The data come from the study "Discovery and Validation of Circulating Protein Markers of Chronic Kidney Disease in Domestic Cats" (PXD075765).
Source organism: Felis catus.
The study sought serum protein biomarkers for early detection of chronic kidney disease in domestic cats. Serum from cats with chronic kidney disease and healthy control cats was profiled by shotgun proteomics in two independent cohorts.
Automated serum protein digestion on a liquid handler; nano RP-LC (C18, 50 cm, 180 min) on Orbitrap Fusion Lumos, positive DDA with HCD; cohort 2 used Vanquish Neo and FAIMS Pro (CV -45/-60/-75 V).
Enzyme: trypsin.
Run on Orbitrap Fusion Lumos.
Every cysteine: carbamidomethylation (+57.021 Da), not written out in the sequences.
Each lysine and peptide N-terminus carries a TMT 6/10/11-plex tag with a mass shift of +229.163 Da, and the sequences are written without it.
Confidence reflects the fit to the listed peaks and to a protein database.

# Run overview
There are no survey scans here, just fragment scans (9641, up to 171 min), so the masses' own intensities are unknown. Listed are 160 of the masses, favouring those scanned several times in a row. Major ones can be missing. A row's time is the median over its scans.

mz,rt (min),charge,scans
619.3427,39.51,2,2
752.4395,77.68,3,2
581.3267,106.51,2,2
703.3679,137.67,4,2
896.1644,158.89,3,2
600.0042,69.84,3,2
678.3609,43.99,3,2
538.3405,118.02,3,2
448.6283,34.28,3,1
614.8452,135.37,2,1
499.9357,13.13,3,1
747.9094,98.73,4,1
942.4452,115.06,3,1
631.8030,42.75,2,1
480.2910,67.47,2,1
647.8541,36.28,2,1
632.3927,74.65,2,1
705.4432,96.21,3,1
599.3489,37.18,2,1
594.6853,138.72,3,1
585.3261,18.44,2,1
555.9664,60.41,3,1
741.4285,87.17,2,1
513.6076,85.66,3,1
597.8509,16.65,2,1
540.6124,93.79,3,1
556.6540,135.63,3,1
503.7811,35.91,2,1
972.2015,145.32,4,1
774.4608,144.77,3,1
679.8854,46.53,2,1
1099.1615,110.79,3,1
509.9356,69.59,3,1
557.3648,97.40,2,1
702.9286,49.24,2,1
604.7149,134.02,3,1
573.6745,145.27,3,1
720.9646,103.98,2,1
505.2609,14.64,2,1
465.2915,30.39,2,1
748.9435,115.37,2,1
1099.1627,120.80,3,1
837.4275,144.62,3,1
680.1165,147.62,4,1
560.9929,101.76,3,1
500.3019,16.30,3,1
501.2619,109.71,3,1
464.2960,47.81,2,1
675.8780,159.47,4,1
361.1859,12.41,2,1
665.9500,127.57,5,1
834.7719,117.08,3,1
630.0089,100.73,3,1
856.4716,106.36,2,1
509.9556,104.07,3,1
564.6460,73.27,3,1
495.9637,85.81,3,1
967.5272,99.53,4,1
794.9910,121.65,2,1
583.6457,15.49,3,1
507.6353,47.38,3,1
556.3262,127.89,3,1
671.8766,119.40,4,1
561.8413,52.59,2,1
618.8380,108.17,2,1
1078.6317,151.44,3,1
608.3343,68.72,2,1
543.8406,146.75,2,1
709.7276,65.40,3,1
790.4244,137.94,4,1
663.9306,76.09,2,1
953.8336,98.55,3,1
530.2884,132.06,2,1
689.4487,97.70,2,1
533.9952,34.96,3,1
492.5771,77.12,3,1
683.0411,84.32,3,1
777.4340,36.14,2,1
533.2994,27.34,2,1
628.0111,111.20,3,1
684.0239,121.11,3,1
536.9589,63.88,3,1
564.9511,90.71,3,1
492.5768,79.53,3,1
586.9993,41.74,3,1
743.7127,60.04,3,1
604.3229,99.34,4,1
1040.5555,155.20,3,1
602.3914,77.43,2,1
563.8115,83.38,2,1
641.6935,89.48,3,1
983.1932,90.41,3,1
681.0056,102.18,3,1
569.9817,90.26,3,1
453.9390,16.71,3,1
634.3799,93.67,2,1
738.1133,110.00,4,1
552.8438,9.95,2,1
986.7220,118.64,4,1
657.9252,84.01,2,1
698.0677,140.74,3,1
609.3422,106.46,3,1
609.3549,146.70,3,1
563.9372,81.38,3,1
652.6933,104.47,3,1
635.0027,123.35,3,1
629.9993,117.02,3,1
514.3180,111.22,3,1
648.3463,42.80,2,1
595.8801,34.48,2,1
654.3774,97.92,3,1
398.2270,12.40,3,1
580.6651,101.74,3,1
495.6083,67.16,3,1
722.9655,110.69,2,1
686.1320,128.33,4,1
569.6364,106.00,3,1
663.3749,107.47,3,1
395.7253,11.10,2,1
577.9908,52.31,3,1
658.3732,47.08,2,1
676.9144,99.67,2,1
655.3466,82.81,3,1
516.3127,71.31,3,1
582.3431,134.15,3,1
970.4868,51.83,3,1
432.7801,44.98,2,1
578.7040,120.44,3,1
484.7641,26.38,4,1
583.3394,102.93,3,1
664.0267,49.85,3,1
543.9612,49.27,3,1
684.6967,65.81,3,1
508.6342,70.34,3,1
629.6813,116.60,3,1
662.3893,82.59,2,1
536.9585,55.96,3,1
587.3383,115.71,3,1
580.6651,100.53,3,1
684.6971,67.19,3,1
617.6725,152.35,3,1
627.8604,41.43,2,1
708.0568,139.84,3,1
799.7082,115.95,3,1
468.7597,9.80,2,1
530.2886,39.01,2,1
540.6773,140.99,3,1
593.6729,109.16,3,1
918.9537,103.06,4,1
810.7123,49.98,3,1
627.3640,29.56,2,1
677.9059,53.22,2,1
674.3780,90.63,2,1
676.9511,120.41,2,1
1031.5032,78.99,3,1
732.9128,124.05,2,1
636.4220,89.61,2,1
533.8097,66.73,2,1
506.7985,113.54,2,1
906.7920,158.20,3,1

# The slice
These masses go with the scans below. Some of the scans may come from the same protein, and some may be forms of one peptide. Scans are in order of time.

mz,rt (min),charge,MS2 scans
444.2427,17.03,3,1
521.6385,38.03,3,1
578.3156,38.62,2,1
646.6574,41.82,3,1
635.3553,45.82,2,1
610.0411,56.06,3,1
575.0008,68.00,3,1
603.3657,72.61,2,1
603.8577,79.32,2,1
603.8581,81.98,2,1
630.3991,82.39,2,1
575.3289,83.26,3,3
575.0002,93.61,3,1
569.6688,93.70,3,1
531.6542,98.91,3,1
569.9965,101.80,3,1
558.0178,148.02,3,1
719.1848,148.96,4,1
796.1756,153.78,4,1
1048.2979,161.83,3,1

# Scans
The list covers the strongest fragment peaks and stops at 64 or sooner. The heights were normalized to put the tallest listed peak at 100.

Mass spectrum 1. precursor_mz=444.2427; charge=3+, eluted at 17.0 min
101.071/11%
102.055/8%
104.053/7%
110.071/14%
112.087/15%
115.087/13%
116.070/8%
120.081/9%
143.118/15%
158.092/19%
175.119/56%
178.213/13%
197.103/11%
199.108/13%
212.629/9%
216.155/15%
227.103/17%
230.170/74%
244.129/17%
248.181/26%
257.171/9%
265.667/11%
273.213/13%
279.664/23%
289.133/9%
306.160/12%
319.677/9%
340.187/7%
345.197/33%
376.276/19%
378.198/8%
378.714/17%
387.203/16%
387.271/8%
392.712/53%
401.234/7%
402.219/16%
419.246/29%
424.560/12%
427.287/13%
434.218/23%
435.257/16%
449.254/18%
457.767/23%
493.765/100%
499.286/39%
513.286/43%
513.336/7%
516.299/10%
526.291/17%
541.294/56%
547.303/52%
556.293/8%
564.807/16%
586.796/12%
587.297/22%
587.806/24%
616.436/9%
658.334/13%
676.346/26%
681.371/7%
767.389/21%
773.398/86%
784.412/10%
Annotated peaks: 175.119 = y1+ | 306.160 = y2+ | 434.218 = y3+ | 547.303 = y4+ | 676.346 = y5+ | 773.398 = y6+ | 387.203 = y6++ | 493.765 = y8++ | 345.197 = b1+ | 402.219 = b2+ | 279.664 = b3++ | 784.412 = b5+ | 392.712 = b5++ | 449.254 = b6++ | 513.286 = b7++ | 158.092 = y1-NH3+ | 289.133 = y2-NH3+ | 658.334 = y5-H2O+ | 378.198 = y6-H2O++ | 541.294 = b3-NH3+ | 319.677 = b4-NH3++ | 767.389 = b5-NH3+ | 199.108 = int. PE-CO | 227.103 = int. PE | 340.187 = int. PEI | 101.071 = immonium Q | 102.055 = immonium E | 104.053 = immonium M | 112.087 = immonium R-NH3 | 230.170 = intact tag
Peptide matches:
1. DGRPEIQMR, 99%
Source protein: Sex hormone-binding globulin (SHBG, A0ABI8A7Z9)

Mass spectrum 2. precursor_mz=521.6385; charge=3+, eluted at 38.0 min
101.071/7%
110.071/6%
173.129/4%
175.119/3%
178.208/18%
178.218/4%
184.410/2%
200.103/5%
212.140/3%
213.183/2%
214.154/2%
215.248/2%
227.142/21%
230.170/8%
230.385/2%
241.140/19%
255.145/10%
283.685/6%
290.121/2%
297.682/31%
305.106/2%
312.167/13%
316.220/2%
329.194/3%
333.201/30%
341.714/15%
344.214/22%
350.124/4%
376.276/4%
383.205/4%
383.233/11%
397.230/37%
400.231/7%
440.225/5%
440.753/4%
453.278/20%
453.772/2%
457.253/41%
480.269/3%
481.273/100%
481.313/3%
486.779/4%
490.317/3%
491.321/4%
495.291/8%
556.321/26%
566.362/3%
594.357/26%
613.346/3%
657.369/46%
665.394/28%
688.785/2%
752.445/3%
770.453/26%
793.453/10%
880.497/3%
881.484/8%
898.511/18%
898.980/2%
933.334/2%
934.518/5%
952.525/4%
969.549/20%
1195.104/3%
Annotated peaks: 175.119 = y1+ | 329.194 = y3+ | 400.231 = y4+ | 457.253 = y5+ | 556.321 = y6+ | 657.369 = y7+ | 770.453 = y8+ | 898.511 = y9+ | 969.549 = y10+ | 344.214 = b1+ | 481.273 = b2+ | 241.140 = b2++ | 594.357 = b3+ | 297.682 = b3++ | 665.394 = b4+ | 333.201 = b4++ | 793.453 = b5+ | 397.230 = b5++ | 453.772 = b6++ | 255.145 = y2-NH3+ | 312.167 = y3-NH3+ | 383.205 = y4-NH3+ | 440.225 = y5-NH3+ | 752.445 = y8-H2O+ | 880.497 = y9-H2O+ | 881.484 = y9-NH3+ | 440.753 = y9-H2O++ | 952.525 = y10-NH3+ | 495.291 = b7-H2O++ | 316.220 = a1+ | 453.278 = a2+ | 566.362 = a3+ | 200.103 = int. AQ | 101.071 = immonium Q | 110.071 = immonium H | 230.170 = intact tag
Peptide matches:
1. NHLAQLTVGAGPR, 99%
Source protein: Sex hormone-binding globulin (SHBG, A0ABI8A7Z9)

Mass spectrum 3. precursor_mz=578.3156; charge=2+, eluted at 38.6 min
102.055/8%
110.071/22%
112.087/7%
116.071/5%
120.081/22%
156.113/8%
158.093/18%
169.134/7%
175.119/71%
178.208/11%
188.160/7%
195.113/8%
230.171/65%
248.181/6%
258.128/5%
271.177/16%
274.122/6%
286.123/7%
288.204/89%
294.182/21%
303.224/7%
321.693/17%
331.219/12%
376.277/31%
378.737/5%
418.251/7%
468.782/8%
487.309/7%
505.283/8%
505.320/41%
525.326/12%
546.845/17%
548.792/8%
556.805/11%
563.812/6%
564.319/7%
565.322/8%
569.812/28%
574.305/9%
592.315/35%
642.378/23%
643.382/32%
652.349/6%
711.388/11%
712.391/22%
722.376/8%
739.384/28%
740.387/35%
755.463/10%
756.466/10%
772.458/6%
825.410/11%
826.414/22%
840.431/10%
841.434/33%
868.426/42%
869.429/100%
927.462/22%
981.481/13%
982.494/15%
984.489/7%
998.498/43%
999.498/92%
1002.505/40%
Annotated peaks: 175.119 = y1+ | 288.204 = y2+ | 564.319 = y4+ | 825.410 = y7+ | 331.219 = b1+ | 418.251 = b2+ | 505.283 = b3+ | 592.315 = b4+ | 739.384 = b5+ | 868.426 = b6+ | 158.093 = y1-NH3+ | 271.177 = y2-NH3+ | 574.305 = b4-H2O+ | 303.224 = a1+ | 711.388 = a5+ | 840.431 = a6+ | 102.055 = immonium E | 112.087 = immonium R-NH3 | 120.081 = immonium F | 230.171 = intact tag
Peptide matches:
1. TSSSFELR, 99%
Source protein: Sex hormone-binding globulin (SHBG, A0ABI8A7Z9)

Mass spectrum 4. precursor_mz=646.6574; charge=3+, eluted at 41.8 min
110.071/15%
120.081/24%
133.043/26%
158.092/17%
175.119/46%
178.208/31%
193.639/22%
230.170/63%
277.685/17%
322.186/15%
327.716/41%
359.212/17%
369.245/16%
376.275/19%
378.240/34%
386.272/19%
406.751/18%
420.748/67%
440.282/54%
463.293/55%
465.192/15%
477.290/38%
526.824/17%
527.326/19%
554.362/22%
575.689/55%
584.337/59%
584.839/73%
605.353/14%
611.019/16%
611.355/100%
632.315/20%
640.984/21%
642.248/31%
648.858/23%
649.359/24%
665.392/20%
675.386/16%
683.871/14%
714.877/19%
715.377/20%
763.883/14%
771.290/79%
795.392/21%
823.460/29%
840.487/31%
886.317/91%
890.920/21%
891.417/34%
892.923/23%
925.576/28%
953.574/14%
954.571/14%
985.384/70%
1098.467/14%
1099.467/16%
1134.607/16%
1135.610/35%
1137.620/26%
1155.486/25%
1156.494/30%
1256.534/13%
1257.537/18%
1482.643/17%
Annotated peaks: 175.119 = y1+ | 322.186 = y2+ | 642.248 = y4+ | 771.290 = y5+ | 886.317 = y6+ | 985.384 = y7+ | 1098.467 = y8+ | 1155.486 = y9+ | 1256.534 = y10+ | 386.272 = b1+ | 193.639 = b1++ | 554.362 = b3+ | 277.685 = b3++ | 840.487 = b6+ | 420.748 = b6++ | 953.574 = b7+ | 477.290 = b7++ | 526.824 = b8++ | 584.337 = b9++ | 648.858 = b10++ | 158.092 = y1-NH3+ | 465.192 = y3-NH3+ | 440.282 = b2-NH3+ | 665.392 = b4-NH3+ | 823.460 = b6-NH3+ | 925.576 = a7+ | 640.984 = precursor-NH3+++ | 120.081 = immonium F | 133.043 = immonium C(cam) | 230.170 = intact tag | 527.326 = b8++ 13C | 584.839 = b9++ 13C | 649.359 = b10++ 13C | 954.571 = b7+ 13C | 1099.467 = y8+ 13C | 1156.494 = y9+ 13C | 1257.537 = y10+ 13C
Peptide matches:
1. RAPQTGIVDECCFR, 99%
Source protein: Insulin-like growth factor 1 (IGF1, A0ABI8A268)

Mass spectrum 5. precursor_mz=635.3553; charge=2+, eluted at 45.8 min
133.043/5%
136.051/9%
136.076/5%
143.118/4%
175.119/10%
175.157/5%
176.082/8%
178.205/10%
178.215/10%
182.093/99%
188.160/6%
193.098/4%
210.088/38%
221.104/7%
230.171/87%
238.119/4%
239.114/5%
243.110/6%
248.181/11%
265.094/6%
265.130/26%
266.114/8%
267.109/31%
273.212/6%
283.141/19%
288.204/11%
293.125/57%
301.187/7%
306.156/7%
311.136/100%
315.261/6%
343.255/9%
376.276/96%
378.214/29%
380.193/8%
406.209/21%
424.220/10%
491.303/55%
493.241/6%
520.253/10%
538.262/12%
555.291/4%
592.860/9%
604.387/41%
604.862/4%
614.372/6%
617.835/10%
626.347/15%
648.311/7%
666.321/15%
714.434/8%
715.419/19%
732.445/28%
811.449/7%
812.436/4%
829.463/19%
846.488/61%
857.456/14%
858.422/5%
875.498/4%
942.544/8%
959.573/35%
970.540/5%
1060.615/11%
Annotated peaks: -
Peptide matches: unidentified

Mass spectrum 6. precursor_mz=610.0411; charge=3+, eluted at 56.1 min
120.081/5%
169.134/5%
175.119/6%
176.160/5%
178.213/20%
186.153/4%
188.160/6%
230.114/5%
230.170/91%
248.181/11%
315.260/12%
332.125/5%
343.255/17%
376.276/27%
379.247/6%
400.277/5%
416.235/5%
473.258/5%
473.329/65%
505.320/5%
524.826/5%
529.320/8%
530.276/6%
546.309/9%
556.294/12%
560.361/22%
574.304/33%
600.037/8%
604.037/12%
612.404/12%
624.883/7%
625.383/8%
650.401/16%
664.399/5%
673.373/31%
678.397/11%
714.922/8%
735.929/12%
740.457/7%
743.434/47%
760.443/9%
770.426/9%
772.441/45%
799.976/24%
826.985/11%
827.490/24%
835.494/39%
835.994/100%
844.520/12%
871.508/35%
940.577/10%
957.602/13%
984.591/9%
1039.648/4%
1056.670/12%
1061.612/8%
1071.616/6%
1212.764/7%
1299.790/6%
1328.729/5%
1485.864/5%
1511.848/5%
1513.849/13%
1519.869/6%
Annotated peaks: 376.276 = y1+ | 473.329 = y2+ | 379.247 = y4++ | 844.520 = y5+ | 957.602 = y6+ | 1056.670 = y7+ | 1212.764 = y9+ | 1299.790 = y10+ | 650.401 = y10++ | 714.922 = y11++ | 1485.864 = y12+ | 743.434 = y12++ | 343.255 = b1+ | 400.277 = b2+ | 529.320 = b3+ | 673.373 = b5+ | 772.441 = b6+ | 871.508 = b7+ | 984.591 = b8+ | 1071.616 = b9+ | 678.397 = b11++ | 612.404 = y3-NH3+ | 740.457 = y4-NH3+ | 827.490 = y5-NH3+ | 940.577 = y6-NH3+ | 1039.648 = y7-NH3+ | 315.260 = a1+ | 604.037 = precursor-H2O+++ | 230.170 = intact tag
Peptide matches:
1. LGESGVVLSQRPK, 99%
Source protein: Sex hormone-binding globulin (SHBG, A0ABI8A7Z9)

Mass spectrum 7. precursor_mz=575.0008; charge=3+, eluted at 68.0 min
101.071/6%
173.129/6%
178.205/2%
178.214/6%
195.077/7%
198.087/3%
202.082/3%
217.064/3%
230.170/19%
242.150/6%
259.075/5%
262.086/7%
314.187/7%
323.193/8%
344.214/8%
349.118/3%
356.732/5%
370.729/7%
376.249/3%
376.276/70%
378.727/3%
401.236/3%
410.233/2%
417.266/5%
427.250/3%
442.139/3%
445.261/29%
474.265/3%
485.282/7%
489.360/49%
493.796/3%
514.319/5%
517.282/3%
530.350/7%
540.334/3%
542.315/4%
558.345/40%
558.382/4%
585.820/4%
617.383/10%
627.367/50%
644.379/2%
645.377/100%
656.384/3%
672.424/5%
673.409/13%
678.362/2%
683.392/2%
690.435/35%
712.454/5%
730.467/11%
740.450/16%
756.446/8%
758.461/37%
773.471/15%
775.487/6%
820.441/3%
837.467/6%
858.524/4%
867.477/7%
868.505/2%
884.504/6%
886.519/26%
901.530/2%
Annotated peaks: 376.276 = y1+ | 489.360 = y2+ | 690.435 = y4+ | 837.467 = y5+ | 344.214 = b1+ | 445.261 = b2+ | 558.345 = b3+ | 645.377 = b4+ | 758.461 = b5+ | 886.519 = b6+ | 558.382 = y3-H2O+ | 672.424 = y4-H2O+ | 673.409 = y4-NH3+ | 773.471 = y5-CH4SO+ | 820.441 = y5-NH3+ | 410.233 = y5-H2O++ | 901.530 = y6-CH4SO+ | 474.265 = y6-H2O++ | 427.250 = b2-H2O+ | 540.334 = b3-H2O+ | 627.367 = b4-H2O+ | 740.450 = b5-H2O+ | 868.505 = b6-H2O+ | 417.266 = a2+ | 530.350 = a3+ | 617.383 = a4+ | 730.467 = a5+ | 858.524 = a6+ | 202.082 = int. NS | 242.150 = int. LQ | 262.086 = int. M(+15.99)N | 349.118 = int. M(+15.99)NS | 101.071 = immonium Q | 230.170 = intact tag
Peptide matches:
1. NTLSLQM(+15.99)NSLK, 99%
Source protein: IgH variable region (A0A291NGT3)

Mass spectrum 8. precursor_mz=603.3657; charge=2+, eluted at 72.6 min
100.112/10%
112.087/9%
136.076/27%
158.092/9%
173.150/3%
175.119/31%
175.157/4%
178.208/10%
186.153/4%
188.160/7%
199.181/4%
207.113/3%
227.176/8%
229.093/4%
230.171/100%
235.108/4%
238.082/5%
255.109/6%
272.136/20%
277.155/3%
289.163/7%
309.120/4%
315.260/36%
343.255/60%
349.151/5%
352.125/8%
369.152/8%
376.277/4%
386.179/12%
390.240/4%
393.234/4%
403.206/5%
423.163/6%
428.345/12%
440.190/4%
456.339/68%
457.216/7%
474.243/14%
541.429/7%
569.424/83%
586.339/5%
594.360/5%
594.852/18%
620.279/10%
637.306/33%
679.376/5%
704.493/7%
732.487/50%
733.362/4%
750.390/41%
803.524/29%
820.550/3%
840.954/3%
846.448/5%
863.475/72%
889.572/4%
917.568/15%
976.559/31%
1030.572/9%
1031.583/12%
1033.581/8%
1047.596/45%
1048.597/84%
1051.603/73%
Annotated peaks: 175.119 = y1+ | 289.163 = y2+ | 403.206 = y3+ | 474.243 = y4+ | 637.306 = y5+ | 750.390 = y6+ | 863.475 = y7+ | 343.255 = b1+ | 456.339 = b2+ | 569.424 = b3+ | 732.487 = b4+ | 803.524 = b5+ | 917.568 = b6+ | 158.092 = y1-NH3+ | 272.136 = y2-NH3+ | 386.179 = y3-NH3+ | 457.216 = y4-NH3+ | 620.279 = y5-NH3+ | 733.362 = y6-NH3+ | 846.448 = y7-NH3+ | 315.260 = a1+ | 428.345 = a2+ | 541.429 = a3+ | 704.493 = a4+ | 889.572 = a6+ | 594.360 = precursor-H2O++ | 594.852 = precursor-NH3++ | 199.181 = int. LI-CO | 207.113 = int. YA-CO | 227.176 = int. LI | 229.093 = int. NN | 235.108 = int. YA | 277.155 = int. IY | 349.151 = int. YAN | 390.240 = int. LIY | 112.087 = immonium R-NH3 | 136.076 = immonium Y | 230.171 = intact tag
Peptide matches:
1. LLIYANNR, 99%
Source protein: Ig lambda variable (A0A291NH82)

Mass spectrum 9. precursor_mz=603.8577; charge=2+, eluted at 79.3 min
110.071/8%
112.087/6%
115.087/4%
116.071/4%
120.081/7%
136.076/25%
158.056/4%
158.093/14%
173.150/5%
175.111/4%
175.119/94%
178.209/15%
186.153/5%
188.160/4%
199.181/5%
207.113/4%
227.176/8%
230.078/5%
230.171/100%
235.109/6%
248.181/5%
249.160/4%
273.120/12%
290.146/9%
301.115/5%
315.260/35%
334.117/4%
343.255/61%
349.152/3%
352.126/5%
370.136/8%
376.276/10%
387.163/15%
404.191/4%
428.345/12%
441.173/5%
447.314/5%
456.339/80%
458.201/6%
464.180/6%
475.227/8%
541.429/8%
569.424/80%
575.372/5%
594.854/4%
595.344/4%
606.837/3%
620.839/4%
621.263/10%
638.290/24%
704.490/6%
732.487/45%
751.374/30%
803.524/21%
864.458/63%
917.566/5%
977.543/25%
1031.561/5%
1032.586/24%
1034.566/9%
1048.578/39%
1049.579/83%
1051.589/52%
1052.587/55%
Relative to scan 8, this peptide measures about 0.98 Da heavier. The peaks in common include that scan's b1+, b2+, b3+, b4+, b5+, b6+ and y1+. Shifted by that mass: scan 8's y2+ to 290.146, y3+ to 404.191, y4+ to 475.227, y5+ to 638.290, y6+ to 751.374.
Annotated peaks: 175.119 = y1+ | 290.146 = y2+ | 404.191 = y3+ | 475.227 = y4+ | 638.290 = y5+ | 751.374 = y6+ | 864.458 = y7+ | 343.255 = b1+ | 456.339 = b2+ | 569.424 = b3+ | 732.487 = b4+ | 803.524 = b5+ | 917.566 = b6+ | 1032.586 = b7+ | 158.093 = y1-NH3+ | 273.120 = y2-NH3+ | 387.163 = y3-NH3+ | 458.201 = y4-NH3+ | 621.263 = y5-NH3+ | 315.260 = a1+ | 428.345 = a2+ | 541.429 = a3+ | 704.490 = a4+ | 594.854 = precursor-H2O++ | 595.344 = precursor-NH3++ | 199.181 = int. LI-CO | 207.113 = int. YA-CO | 227.176 = int. LI | 230.078 = int. NN(+0.98) | 235.109 = int. YA | 301.115 = int. ANN(+0.98) | 349.152 = int. YAN | 464.180 = int. YANN(+0.98) | 112.087 = immonium R-NH3 | 136.076 = immonium Y | 230.171 = intact tag
Peptide matches:
1. LLIYANN(+0.98)R, 99%
Source protein: Ig lambda variable (A0A291NH82)

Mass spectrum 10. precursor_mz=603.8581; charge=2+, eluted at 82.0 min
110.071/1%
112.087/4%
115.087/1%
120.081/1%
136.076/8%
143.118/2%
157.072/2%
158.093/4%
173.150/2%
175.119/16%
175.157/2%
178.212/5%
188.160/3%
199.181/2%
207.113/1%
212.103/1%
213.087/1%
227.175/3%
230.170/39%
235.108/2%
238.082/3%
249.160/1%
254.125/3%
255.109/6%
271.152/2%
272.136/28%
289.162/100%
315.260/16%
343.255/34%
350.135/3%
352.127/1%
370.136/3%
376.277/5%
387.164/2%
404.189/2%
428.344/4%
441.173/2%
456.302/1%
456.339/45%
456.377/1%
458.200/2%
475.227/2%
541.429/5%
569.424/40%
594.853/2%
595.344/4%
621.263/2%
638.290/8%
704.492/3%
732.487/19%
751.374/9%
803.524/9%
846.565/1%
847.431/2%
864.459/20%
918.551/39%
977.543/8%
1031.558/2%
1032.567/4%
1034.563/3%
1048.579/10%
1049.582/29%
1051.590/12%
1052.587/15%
The same precursor as scan 9, but 3 min later. A modification may sit on another residue here, which would move the fragments between the two sites. The peaks in common include scan 9's b4+, b5+, y1+, y3+, y4+, y5+, y6+ and y7+.
Annotated peaks: 175.119 = y1+ | 289.162 = y2+ | 404.189 = y3+ | 475.227 = y4+ | 638.290 = y5+ | 751.374 = y6+ | 864.459 = y7+ | 343.255 = b1+ | 456.339 = b2+ | 569.424 = b3+ | 732.487 = b4+ | 803.524 = b5+ | 918.551 = b6+ | 158.093 = y1-NH3+ | 271.152 = y2-H2O+ | 272.136 = y2-NH3+ | 387.164 = y3-NH3+ | 458.200 = y4-NH3+ | 621.263 = y5-NH3+ | 847.431 = y7-NH3+ | 315.260 = a1+ | 428.344 = a2+ | 541.429 = a3+ | 704.492 = a4+ | 594.853 = precursor-H2O++ | 595.344 = precursor-NH3++ | 199.181 = int. LI-CO | 207.113 = int. YA-CO | 227.175 = int. LI | 235.108 = int. YA | 350.135 = int. YAN(+0.98) | 112.087 = immonium R-NH3 | 136.076 = immonium Y | 230.170 = intact tag
Peptide matches:
1. LLIYAN(+0.98)NR, 99%
Source protein: Ig lambda variable (A0A291NH82)

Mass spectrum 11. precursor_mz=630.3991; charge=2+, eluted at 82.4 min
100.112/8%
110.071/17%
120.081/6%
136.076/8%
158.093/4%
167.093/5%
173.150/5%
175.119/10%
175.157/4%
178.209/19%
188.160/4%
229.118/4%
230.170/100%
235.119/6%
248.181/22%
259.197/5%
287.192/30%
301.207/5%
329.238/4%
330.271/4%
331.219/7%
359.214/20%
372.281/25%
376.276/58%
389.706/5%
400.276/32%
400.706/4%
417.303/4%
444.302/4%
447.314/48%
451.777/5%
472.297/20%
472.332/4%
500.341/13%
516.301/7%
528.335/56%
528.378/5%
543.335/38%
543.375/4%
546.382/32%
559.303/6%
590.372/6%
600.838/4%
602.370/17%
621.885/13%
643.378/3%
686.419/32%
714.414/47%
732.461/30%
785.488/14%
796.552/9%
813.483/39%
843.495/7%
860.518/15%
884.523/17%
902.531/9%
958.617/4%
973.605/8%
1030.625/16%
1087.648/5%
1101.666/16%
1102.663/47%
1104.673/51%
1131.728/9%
Annotated peaks: 376.276 = y1+ | 447.314 = y2+ | 546.382 = y3+ | 732.461 = y4+ | 860.518 = y5+ | 973.605 = y6+ | 287.192 = b1+ | 400.276 = b2+ | 528.335 = b3+ | 714.414 = b4+ | 813.483 = b5+ | 884.523 = b6+ | 843.495 = y5-NH3+ | 259.197 = a1+ | 372.281 = a2+ | 500.341 = a3+ | 686.419 = a4+ | 785.488 = a5+ | 621.885 = precursor-NH3++ | 230.170 = intact tag
Peptide matches:
1. GLQWVAK, 90%
Source protein: IgH variable region (A0A291NGT3)

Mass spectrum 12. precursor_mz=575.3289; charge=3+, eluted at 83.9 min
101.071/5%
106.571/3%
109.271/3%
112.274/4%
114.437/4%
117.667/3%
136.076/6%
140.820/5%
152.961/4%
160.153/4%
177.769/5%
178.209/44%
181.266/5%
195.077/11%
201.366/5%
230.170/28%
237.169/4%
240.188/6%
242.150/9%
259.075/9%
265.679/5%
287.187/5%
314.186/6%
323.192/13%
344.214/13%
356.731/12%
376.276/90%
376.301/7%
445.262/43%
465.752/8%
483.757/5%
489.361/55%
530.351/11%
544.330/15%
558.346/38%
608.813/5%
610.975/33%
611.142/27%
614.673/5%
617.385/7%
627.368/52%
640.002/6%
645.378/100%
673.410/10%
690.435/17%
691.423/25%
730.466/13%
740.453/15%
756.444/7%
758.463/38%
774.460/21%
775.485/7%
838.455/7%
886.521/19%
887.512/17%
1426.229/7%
Relative to scan 7, this peptide measures about 0.98 Da heavier. Shared peaks include that scan's b1+, b2+, b3+, b4+, b5+, b6+, y1+ and y2+. Moved by the same mass: scan 7's y4+ to 691.423, y5+ to 838.455.
Annotated peaks: 376.276 = y1+ | 489.361 = y2+ | 691.423 = y4+ | 838.455 = y5+ | 483.757 = y6++ | 344.214 = b1+ | 445.262 = b2+ | 558.346 = b3+ | 645.378 = b4+ | 758.463 = b5+ | 886.521 = b6+ | 673.410 = y4-H2O+ | 774.460 = y5-CH4SO+ | 627.368 = b4-H2O+ | 740.453 = b5-H2O+ | 530.351 = a3+ | 617.385 = a4+ | 730.466 = a5+ | 242.150 = int. LQ | 101.071 = immonium Q | 230.170 = intact tag
Peptide matches:
1. NTLSLQM(+15.99)N(+0.98)SLK, 95%
Source protein: IgH variable region (A0A291NGT3)

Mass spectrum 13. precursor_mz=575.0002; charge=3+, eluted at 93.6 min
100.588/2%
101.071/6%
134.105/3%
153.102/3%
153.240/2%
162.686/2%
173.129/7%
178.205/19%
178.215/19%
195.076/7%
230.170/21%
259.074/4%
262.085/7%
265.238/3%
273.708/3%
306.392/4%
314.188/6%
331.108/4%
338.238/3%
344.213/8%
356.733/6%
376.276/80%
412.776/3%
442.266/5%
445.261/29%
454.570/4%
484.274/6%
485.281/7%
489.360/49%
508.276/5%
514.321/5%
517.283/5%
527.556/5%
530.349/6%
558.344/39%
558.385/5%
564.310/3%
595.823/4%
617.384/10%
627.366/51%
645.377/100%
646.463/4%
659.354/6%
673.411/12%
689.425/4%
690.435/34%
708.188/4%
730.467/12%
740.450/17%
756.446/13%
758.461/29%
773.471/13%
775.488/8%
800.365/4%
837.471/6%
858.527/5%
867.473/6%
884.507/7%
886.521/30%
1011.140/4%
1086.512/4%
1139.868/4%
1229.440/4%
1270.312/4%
Same precursor as scan 7, but 26 min later. Recurring here: that scan's b3+, b4+, b5+, b6+, y1+, y2+, y4+ and y5+.
Annotated peaks: 376.276 = y1+ | 489.360 = y2+ | 690.435 = y4+ | 837.471 = y5+ | 344.213 = b1+ | 445.261 = b2+ | 558.344 = b3+ | 645.377 = b4+ | 758.461 = b5+ | 886.521 = b6+ | 558.385 = y3-H2O+ | 673.411 = y4-NH3+ | 773.471 = y5-CH4SO+ | 627.366 = b4-H2O+ | 740.450 = b5-H2O+ | 530.349 = a3+ | 617.384 = a4+ | 730.467 = a5+ | 858.527 = a6+ | 262.085 = int. M(+15.99)N | 442.266 = int. LSLQ | 101.071 = immonium Q | 230.170 = intact tag
Peptide matches:
1. NTLSLQM(+15.99)NSLK, 99%
Source protein: IgH variable region (A0A291NGT3)

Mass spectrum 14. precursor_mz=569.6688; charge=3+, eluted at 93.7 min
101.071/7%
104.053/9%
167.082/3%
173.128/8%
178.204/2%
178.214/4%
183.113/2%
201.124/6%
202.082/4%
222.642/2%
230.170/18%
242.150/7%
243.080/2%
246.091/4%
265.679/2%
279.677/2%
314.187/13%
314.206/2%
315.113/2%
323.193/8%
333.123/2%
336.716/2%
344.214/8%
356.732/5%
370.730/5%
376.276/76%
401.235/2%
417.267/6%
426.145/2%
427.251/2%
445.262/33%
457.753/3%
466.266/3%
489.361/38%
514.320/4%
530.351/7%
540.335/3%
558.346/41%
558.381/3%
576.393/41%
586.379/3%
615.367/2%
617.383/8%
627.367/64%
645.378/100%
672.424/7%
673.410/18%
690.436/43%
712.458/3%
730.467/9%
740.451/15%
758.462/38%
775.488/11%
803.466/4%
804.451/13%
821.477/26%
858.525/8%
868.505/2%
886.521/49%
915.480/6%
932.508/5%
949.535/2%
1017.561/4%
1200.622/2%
Relative to scan 13, this peptide measures about 15.99 Da lighter. Shared peaks include that scan's b2+, b3+, b4+, b5+, b6+, y1+, y2+ and y4+. Moved by the same mass: that scan's y5+ to 821.477.
Annotated peaks: 376.276 = y1+ | 489.361 = y2+ | 576.393 = y3+ | 690.436 = y4+ | 821.477 = y5+ | 949.535 = y6+ | 344.214 = b1+ | 445.262 = b2+ | 558.346 = b3+ | 645.378 = b4+ | 758.462 = b5+ | 886.521 = b6+ | 1017.561 = b7+ | 558.381 = y3-H2O+ | 672.424 = y4-H2O+ | 673.410 = y4-NH3+ | 336.716 = y4-H2O++ | 803.466 = y5-H2O+ | 804.451 = y5-NH3+ | 932.508 = y6-NH3+ | 466.266 = y6-H2O++ | 427.251 = b2-H2O+ | 540.335 = b3-H2O+ | 627.367 = b4-H2O+ | 740.451 = b5-H2O+ | 868.505 = b6-H2O+ | 1200.622 = b9-H2O+ | 417.267 = a2+ | 530.351 = a3+ | 617.383 = a4+ | 730.467 = a5+ | 858.525 = a6+ | 173.128 = int. LS-CO | 183.113 = int. LS-H2O | 201.124 = int. LS | 202.082 = int. NS | 242.150 = int. LQ | 246.091 = int. MN | 314.206 = int. LSL | 315.113 = int. MNS-H2O | 333.123 = int. MNS | 101.071 = immonium Q | 104.053 = immonium M | 230.170 = intact tag
Peptide matches:
1. NTLSLQMNSLK, 99%
Source protein: IgH variable region (A0A291NGT3)

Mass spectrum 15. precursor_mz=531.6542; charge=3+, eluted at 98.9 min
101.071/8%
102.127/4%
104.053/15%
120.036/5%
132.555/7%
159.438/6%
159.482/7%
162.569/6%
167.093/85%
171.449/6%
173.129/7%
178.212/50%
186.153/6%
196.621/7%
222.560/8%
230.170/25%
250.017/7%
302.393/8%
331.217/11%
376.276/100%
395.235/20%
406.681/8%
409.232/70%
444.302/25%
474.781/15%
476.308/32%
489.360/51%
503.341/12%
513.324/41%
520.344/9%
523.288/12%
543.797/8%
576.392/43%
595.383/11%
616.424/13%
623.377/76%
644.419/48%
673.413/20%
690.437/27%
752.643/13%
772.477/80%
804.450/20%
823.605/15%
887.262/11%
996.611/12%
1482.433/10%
Against scan 14, this peptide measures about 114.04 Da lighter. The peaks in common include that scan's y1+, y2+, y3+ and y4+. Moved by the same mass: scan 14's b2+ to 331.217 (b1+ here), b3+ to 444.302 (b2+ here), b5+ to 644.419 (b4+ here), b6+ to 772.477 (b5+ here).
Annotated peaks: 376.276 = y1+ | 489.360 = y2+ | 576.392 = y3+ | 690.437 = y4+ | 331.217 = b1+ | 444.302 = b2+ | 644.419 = b4+ | 772.477 = b5+ | 673.413 = y4-NH3+ | 804.450 = y5-NH3+ | 513.324 = b3-H2O+ | 503.341 = a3+ | 616.424 = a4+ | 101.071 = immonium Q | 104.053 = immonium M | 230.170 = intact tag
Peptide matches:
1. TLSLQMNSLK, 99%
Source protein: IgH variable region (A0A291NGT3)

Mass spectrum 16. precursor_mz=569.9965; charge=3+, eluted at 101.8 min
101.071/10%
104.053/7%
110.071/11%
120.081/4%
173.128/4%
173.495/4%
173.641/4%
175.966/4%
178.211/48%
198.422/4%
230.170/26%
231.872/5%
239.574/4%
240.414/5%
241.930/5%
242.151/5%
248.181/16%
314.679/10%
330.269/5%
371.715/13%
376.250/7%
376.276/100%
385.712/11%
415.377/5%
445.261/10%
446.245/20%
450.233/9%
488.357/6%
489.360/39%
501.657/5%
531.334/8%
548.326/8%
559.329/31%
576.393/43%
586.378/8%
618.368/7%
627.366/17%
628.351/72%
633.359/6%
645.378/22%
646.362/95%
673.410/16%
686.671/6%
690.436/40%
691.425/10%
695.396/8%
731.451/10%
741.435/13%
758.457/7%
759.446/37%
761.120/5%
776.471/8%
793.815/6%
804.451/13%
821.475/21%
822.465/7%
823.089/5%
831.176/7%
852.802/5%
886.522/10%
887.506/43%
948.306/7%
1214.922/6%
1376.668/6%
Against scan 14, this peptide measures about 0.98 Da heavier. The peaks in common include that scan's y1+, y2+, y3+, y4+ and y5+. Shifted by that mass: scan 14's b2+ to 446.245, b3+ to 559.329, b4+ to 646.362, b5+ to 759.446, b6+ to 887.506.
Annotated peaks: 376.276 = y1+ | 489.360 = y2+ | 576.393 = y3+ | 690.436 = y4+ | 821.475 = y5+ | 446.245 = b2+ | 559.329 = b3+ | 646.362 = b4+ | 759.446 = b5+ | 887.506 = b6+ | 673.410 = y4-NH3+ | 804.451 = y5-NH3+ | 628.351 = b4-H2O+ | 741.435 = b5-H2O+ | 531.334 = a3+ | 618.368 = a4+ | 731.451 = a5+ | 242.151 = int. LQ | 101.071 = immonium Q | 104.053 = immonium M | 230.170 = intact tag
Peptide matches:
1. N(+0.98)TLSLQMNSLK, 98%
Source protein: IgH variable region (A0A291NGT3)

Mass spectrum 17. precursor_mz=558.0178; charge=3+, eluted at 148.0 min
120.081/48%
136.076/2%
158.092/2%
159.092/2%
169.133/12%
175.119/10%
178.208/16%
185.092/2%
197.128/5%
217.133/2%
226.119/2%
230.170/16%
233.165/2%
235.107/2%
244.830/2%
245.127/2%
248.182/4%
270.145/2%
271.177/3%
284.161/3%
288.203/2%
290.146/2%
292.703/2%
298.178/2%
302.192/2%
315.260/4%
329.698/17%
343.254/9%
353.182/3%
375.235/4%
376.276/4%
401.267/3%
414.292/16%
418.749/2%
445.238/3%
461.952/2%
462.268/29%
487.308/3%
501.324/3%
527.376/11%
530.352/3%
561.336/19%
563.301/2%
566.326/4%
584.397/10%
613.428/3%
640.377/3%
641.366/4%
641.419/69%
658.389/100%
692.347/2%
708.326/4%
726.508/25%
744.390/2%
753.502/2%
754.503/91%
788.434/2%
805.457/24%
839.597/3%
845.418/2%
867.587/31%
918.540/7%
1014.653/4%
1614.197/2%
Annotated peaks: 175.119 = y1+ | 288.203 = y2+ | 375.235 = y3+ | 462.268 = y4+ | 561.336 = y5+ | 658.389 = y6+ | 329.698 = y6++ | 805.457 = y7+ | 918.540 = y8+ | 343.254 = b1+ | 414.292 = b2+ | 527.376 = b3+ | 584.397 = b4+ | 641.419 = b5+ | 754.503 = b6+ | 867.587 = b7+ | 1014.653 = b8+ | 158.092 = y1-NH3+ | 271.177 = y2-NH3+ | 445.238 = y4-NH3+ | 640.377 = y6-H2O+ | 641.366 = y6-NH3+ | 788.434 = y7-NH3+ | 315.260 = a1+ | 613.428 = a5+ | 726.508 = a6+ | 839.597 = a7+ | 169.133 = int. PV-CO | 197.128 = int. PV | 217.133 = int. FP-CO | 245.127 = int. FP | 284.161 = int. PVS | 120.081 = immonium F | 230.170 = intact tag
Peptide matches:
1. IALGGLLFPVSSLR, 99%
Source protein: Sex hormone-binding globulin (SHBG, A0ABI8A7Z9)

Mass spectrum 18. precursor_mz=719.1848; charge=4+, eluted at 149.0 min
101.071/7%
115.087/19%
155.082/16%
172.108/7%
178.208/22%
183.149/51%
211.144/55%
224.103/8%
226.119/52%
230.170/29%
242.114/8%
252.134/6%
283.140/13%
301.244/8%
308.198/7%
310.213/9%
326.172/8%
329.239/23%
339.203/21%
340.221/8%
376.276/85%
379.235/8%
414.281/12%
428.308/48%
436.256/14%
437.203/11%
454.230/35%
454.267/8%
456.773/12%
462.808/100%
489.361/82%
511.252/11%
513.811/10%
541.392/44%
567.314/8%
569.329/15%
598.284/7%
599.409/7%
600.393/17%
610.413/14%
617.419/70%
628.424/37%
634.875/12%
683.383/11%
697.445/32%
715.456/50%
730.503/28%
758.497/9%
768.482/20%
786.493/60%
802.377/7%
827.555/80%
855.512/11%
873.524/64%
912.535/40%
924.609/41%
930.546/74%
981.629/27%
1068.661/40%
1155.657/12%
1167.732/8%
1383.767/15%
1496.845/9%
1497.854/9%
Annotated peaks: 376.276 = y1+ | 489.361 = y2+ | 617.419 = y3+ | 730.503 = y4+ | 827.555 = y5+ | 414.281 = y5++ | 924.609 = y6+ | 462.808 = y6++ | 981.629 = y7+ | 1068.661 = y8+ | 1167.732 = y9+ | 329.239 = b1+ | 428.308 = b2+ | 541.392 = b3+ | 628.424 = b4+ | 715.456 = b5+ | 786.493 = b6+ | 873.524 = b7+ | 930.546 = b8+ | 1155.657 = b10+ | 1383.767 = b12+ | 1496.845 = b13+ | 599.409 = y3-H2O+ | 600.393 = y3-NH3+ | 610.413 = b4-H2O+ | 697.445 = b5-H2O+ | 768.482 = b6-H2O+ | 855.512 = b7-H2O+ | 912.535 = b8-H2O+ | 301.244 = a1+ | 758.497 = a6+ | 155.082 = int. GP | 183.149 = int. LP-CO | 211.144 = int. LP | 224.103 = int. SGP-H2O | 226.119 = int. PQ | 242.114 = int. SGP | 252.134 = int. GPP | 283.140 = int. GPQ | 308.198 = int. PPL | 310.213 = int. PLV | 326.172 = int. DLP | 339.203 = int. PQL | 436.256 = int. PPLQ | 454.230 = int. PQLD | 454.267 = int. PLVSG | 567.314 = int. PQLDL | 101.071 = immonium Q | 230.170 = intact tag | 1497.854 = b13+ 13C
Peptide matches:
1. VVLSSASGPQLDLPLVSGPPLQLK, 99%
Source protein: Sex hormone-binding globulin (SHBG, A0ABI8A7Z9)

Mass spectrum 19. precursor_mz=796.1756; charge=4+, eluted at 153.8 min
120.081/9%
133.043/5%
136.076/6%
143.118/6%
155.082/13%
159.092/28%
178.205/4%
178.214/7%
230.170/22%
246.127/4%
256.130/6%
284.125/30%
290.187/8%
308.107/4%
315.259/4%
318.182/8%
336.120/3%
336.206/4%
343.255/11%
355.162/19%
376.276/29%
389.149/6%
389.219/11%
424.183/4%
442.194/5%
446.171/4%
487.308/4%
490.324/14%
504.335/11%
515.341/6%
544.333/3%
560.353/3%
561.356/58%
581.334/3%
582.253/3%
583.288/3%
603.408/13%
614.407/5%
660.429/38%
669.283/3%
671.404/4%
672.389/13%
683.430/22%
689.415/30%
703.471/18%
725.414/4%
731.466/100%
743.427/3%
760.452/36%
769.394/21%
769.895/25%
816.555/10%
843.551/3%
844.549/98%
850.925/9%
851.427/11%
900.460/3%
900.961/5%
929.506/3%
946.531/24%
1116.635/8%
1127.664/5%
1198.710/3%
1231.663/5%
Annotated peaks: 376.276 = y1+ | 504.335 = y2+ | 561.356 = y3+ | 689.415 = y4+ | 760.452 = y5+ | 946.531 = y6+ | 1116.635 = y8+ | 1231.663 = y9+ | 343.255 = b1+ | 490.324 = b2+ | 603.408 = b3+ | 660.429 = b4+ | 731.466 = b5+ | 844.549 = b6+ | 1127.664 = b9+ | 1198.710 = b10+ | 487.308 = y2-NH3+ | 544.333 = y3-NH3+ | 671.404 = y4-H2O+ | 672.389 = y4-NH3+ | 743.427 = y5-NH3+ | 929.506 = y6-NH3+ | 315.259 = a1+ | 703.471 = a5+ | 816.555 = a6+ | 155.082 = int. PG | 284.125 = int. PGE | 308.107 = int. FC | 318.182 = int. FLG | 355.162 = int. PGEA | 389.149 = int. CLD | 389.219 = int. FLGA | 442.194 = int. PGEAS | 446.171 = int. CLDG | 120.081 = immonium F | 133.043 = immonium C(cam) | 159.092 = immonium W | 230.170 = intact tag
Peptide matches:
1. LFLGALPGEASSASFCLDGLWAQGQK, 99%
Source protein: Sex hormone-binding globulin (SHBG, A0ABI8A7Z9)

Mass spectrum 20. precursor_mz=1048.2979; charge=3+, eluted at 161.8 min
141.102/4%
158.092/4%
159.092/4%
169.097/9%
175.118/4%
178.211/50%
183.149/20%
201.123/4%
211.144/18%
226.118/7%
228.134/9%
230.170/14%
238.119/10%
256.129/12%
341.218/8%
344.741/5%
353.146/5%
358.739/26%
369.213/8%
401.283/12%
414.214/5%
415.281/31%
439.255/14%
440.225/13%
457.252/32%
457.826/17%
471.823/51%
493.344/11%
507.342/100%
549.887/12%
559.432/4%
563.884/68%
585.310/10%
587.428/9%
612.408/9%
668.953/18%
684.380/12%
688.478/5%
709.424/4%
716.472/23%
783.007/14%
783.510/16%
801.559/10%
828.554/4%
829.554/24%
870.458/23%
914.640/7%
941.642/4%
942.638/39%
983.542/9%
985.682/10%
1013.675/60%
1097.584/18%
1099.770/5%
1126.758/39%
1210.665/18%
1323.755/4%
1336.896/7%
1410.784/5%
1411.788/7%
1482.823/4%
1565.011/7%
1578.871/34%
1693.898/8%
Annotated peaks: 175.118 = y1+ | 457.252 = y4+ | 585.310 = y5+ | 684.380 = y6+ | 870.458 = y7+ | 983.542 = y8+ | 1097.584 = y9+ | 1210.665 = y10+ | 1323.755 = y11+ | 1410.784 = y12+ | 1578.871 = y14+ | 1693.898 = y15+ | 587.428 = b1+ | 716.472 = b2+ | 358.739 = b2++ | 829.554 = b3+ | 415.281 = b3++ | 942.638 = b4+ | 471.823 = b4++ | 1013.675 = b5+ | 507.342 = b5++ | 1126.758 = b6+ | 563.884 = b6++ | 612.408 = b7++ | 1336.896 = b8+ | 668.953 = b8++ | 1565.011 = b10+ | 783.007 = b10++ | 158.092 = y1-NH3+ | 440.225 = y4-NH3+ | 559.432 = a1+ | 688.478 = a2+ | 801.559 = a3+ | 914.640 = a4+ | 985.682 = a5+ | 141.102 = int. PA-CO | 169.097 = int. PA | 183.149 = int. LP-CO | 201.123 = int. SL | 211.144 = int. LP | 226.118 = int. QP | 228.134 = int. LN | 238.119 = int. PAS-H2O | 256.129 = int. PAS | 341.218 = int. LLN | 369.213 = int. PASL | 414.214 = int. NLW | 439.255 = int. PLLD | 159.092 = immonium W | 230.170 = intact tag | 783.510 = b10++ 13C | 1411.788 = y12+ 13C
Peptide matches:
1. KEILALPLLDPASLLNLWVQPQGR, 99%
Source protein: Sex hormone-binding globulin (SHBG, A0ABI8A7Z9)

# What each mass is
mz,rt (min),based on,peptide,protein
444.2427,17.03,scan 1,DGRPEIQMR,SHBG
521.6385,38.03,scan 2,NHLAQLTVGAGPR,SHBG
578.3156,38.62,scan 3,TSSSFELR,SHBG
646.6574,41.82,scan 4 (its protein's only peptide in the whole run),RAPQTGIVDECCFR,IGF1 (rests on one peptide)
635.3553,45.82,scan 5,unknown,-
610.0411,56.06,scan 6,LGESGVVLSQRPK,SHBG
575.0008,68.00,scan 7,NTLSLQM(+15.99)NSLK,IgH variable region (A0A291NGT3)
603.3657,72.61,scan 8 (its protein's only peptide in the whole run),LLIYANNR,Ig lambda variable (A0A291NH82) (rests on one peptide)
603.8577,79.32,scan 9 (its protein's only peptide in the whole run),LLIYANN(+0.98)R,Ig lambda variable (A0A291NH82) (rests on one peptide)
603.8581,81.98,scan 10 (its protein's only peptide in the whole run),LLIYAN(+0.98)NR,Ig lambda variable (A0A291NH82) (rests on one peptide)
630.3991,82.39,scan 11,GLQWVAK,IgH variable region (A0A291NGT3)
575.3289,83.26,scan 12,NTLSLQM(+15.99)N(+0.98)SLK,IgH variable region (A0A291NGT3)
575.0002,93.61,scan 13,NTLSLQM(+15.99)NSLK,IgH variable region (A0A291NGT3)
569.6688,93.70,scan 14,NTLSLQMNSLK,IgH variable region (A0A291NGT3)
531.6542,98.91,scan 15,TLSLQMNSLK,IgH variable region (A0A291NGT3)
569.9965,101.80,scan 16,N(+0.98)TLSLQMNSLK,IgH variable region (A0A291NGT3)
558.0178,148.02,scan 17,IALGGLLFPVSSLR,SHBG
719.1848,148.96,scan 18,VVLSSASGPQLDLPLVSGPPLQLK,SHBG
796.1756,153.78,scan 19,LFLGALPGEASSASFCLDGLWAQGQK,SHBG
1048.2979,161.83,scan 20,KEILALPLLDPASLLNLWVQPQGR,SHBG

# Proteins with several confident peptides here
- Scans 1, 2, 3, 6, 17, 18, 19 and 20: 8 peptides of Sex hormone-binding globulin (SHBG, A0ABI8A7Z9). These scans cover residues 60-67, 93-114, 161-174 and 278-364 of its 394 residues.
- Scans 7, 11, 12, 13, 14, 15 and 16: 3 peptides of IgH variable region (A0A291NGT3). These scans cover residues 63-69 and 96-106 of its 160 residues.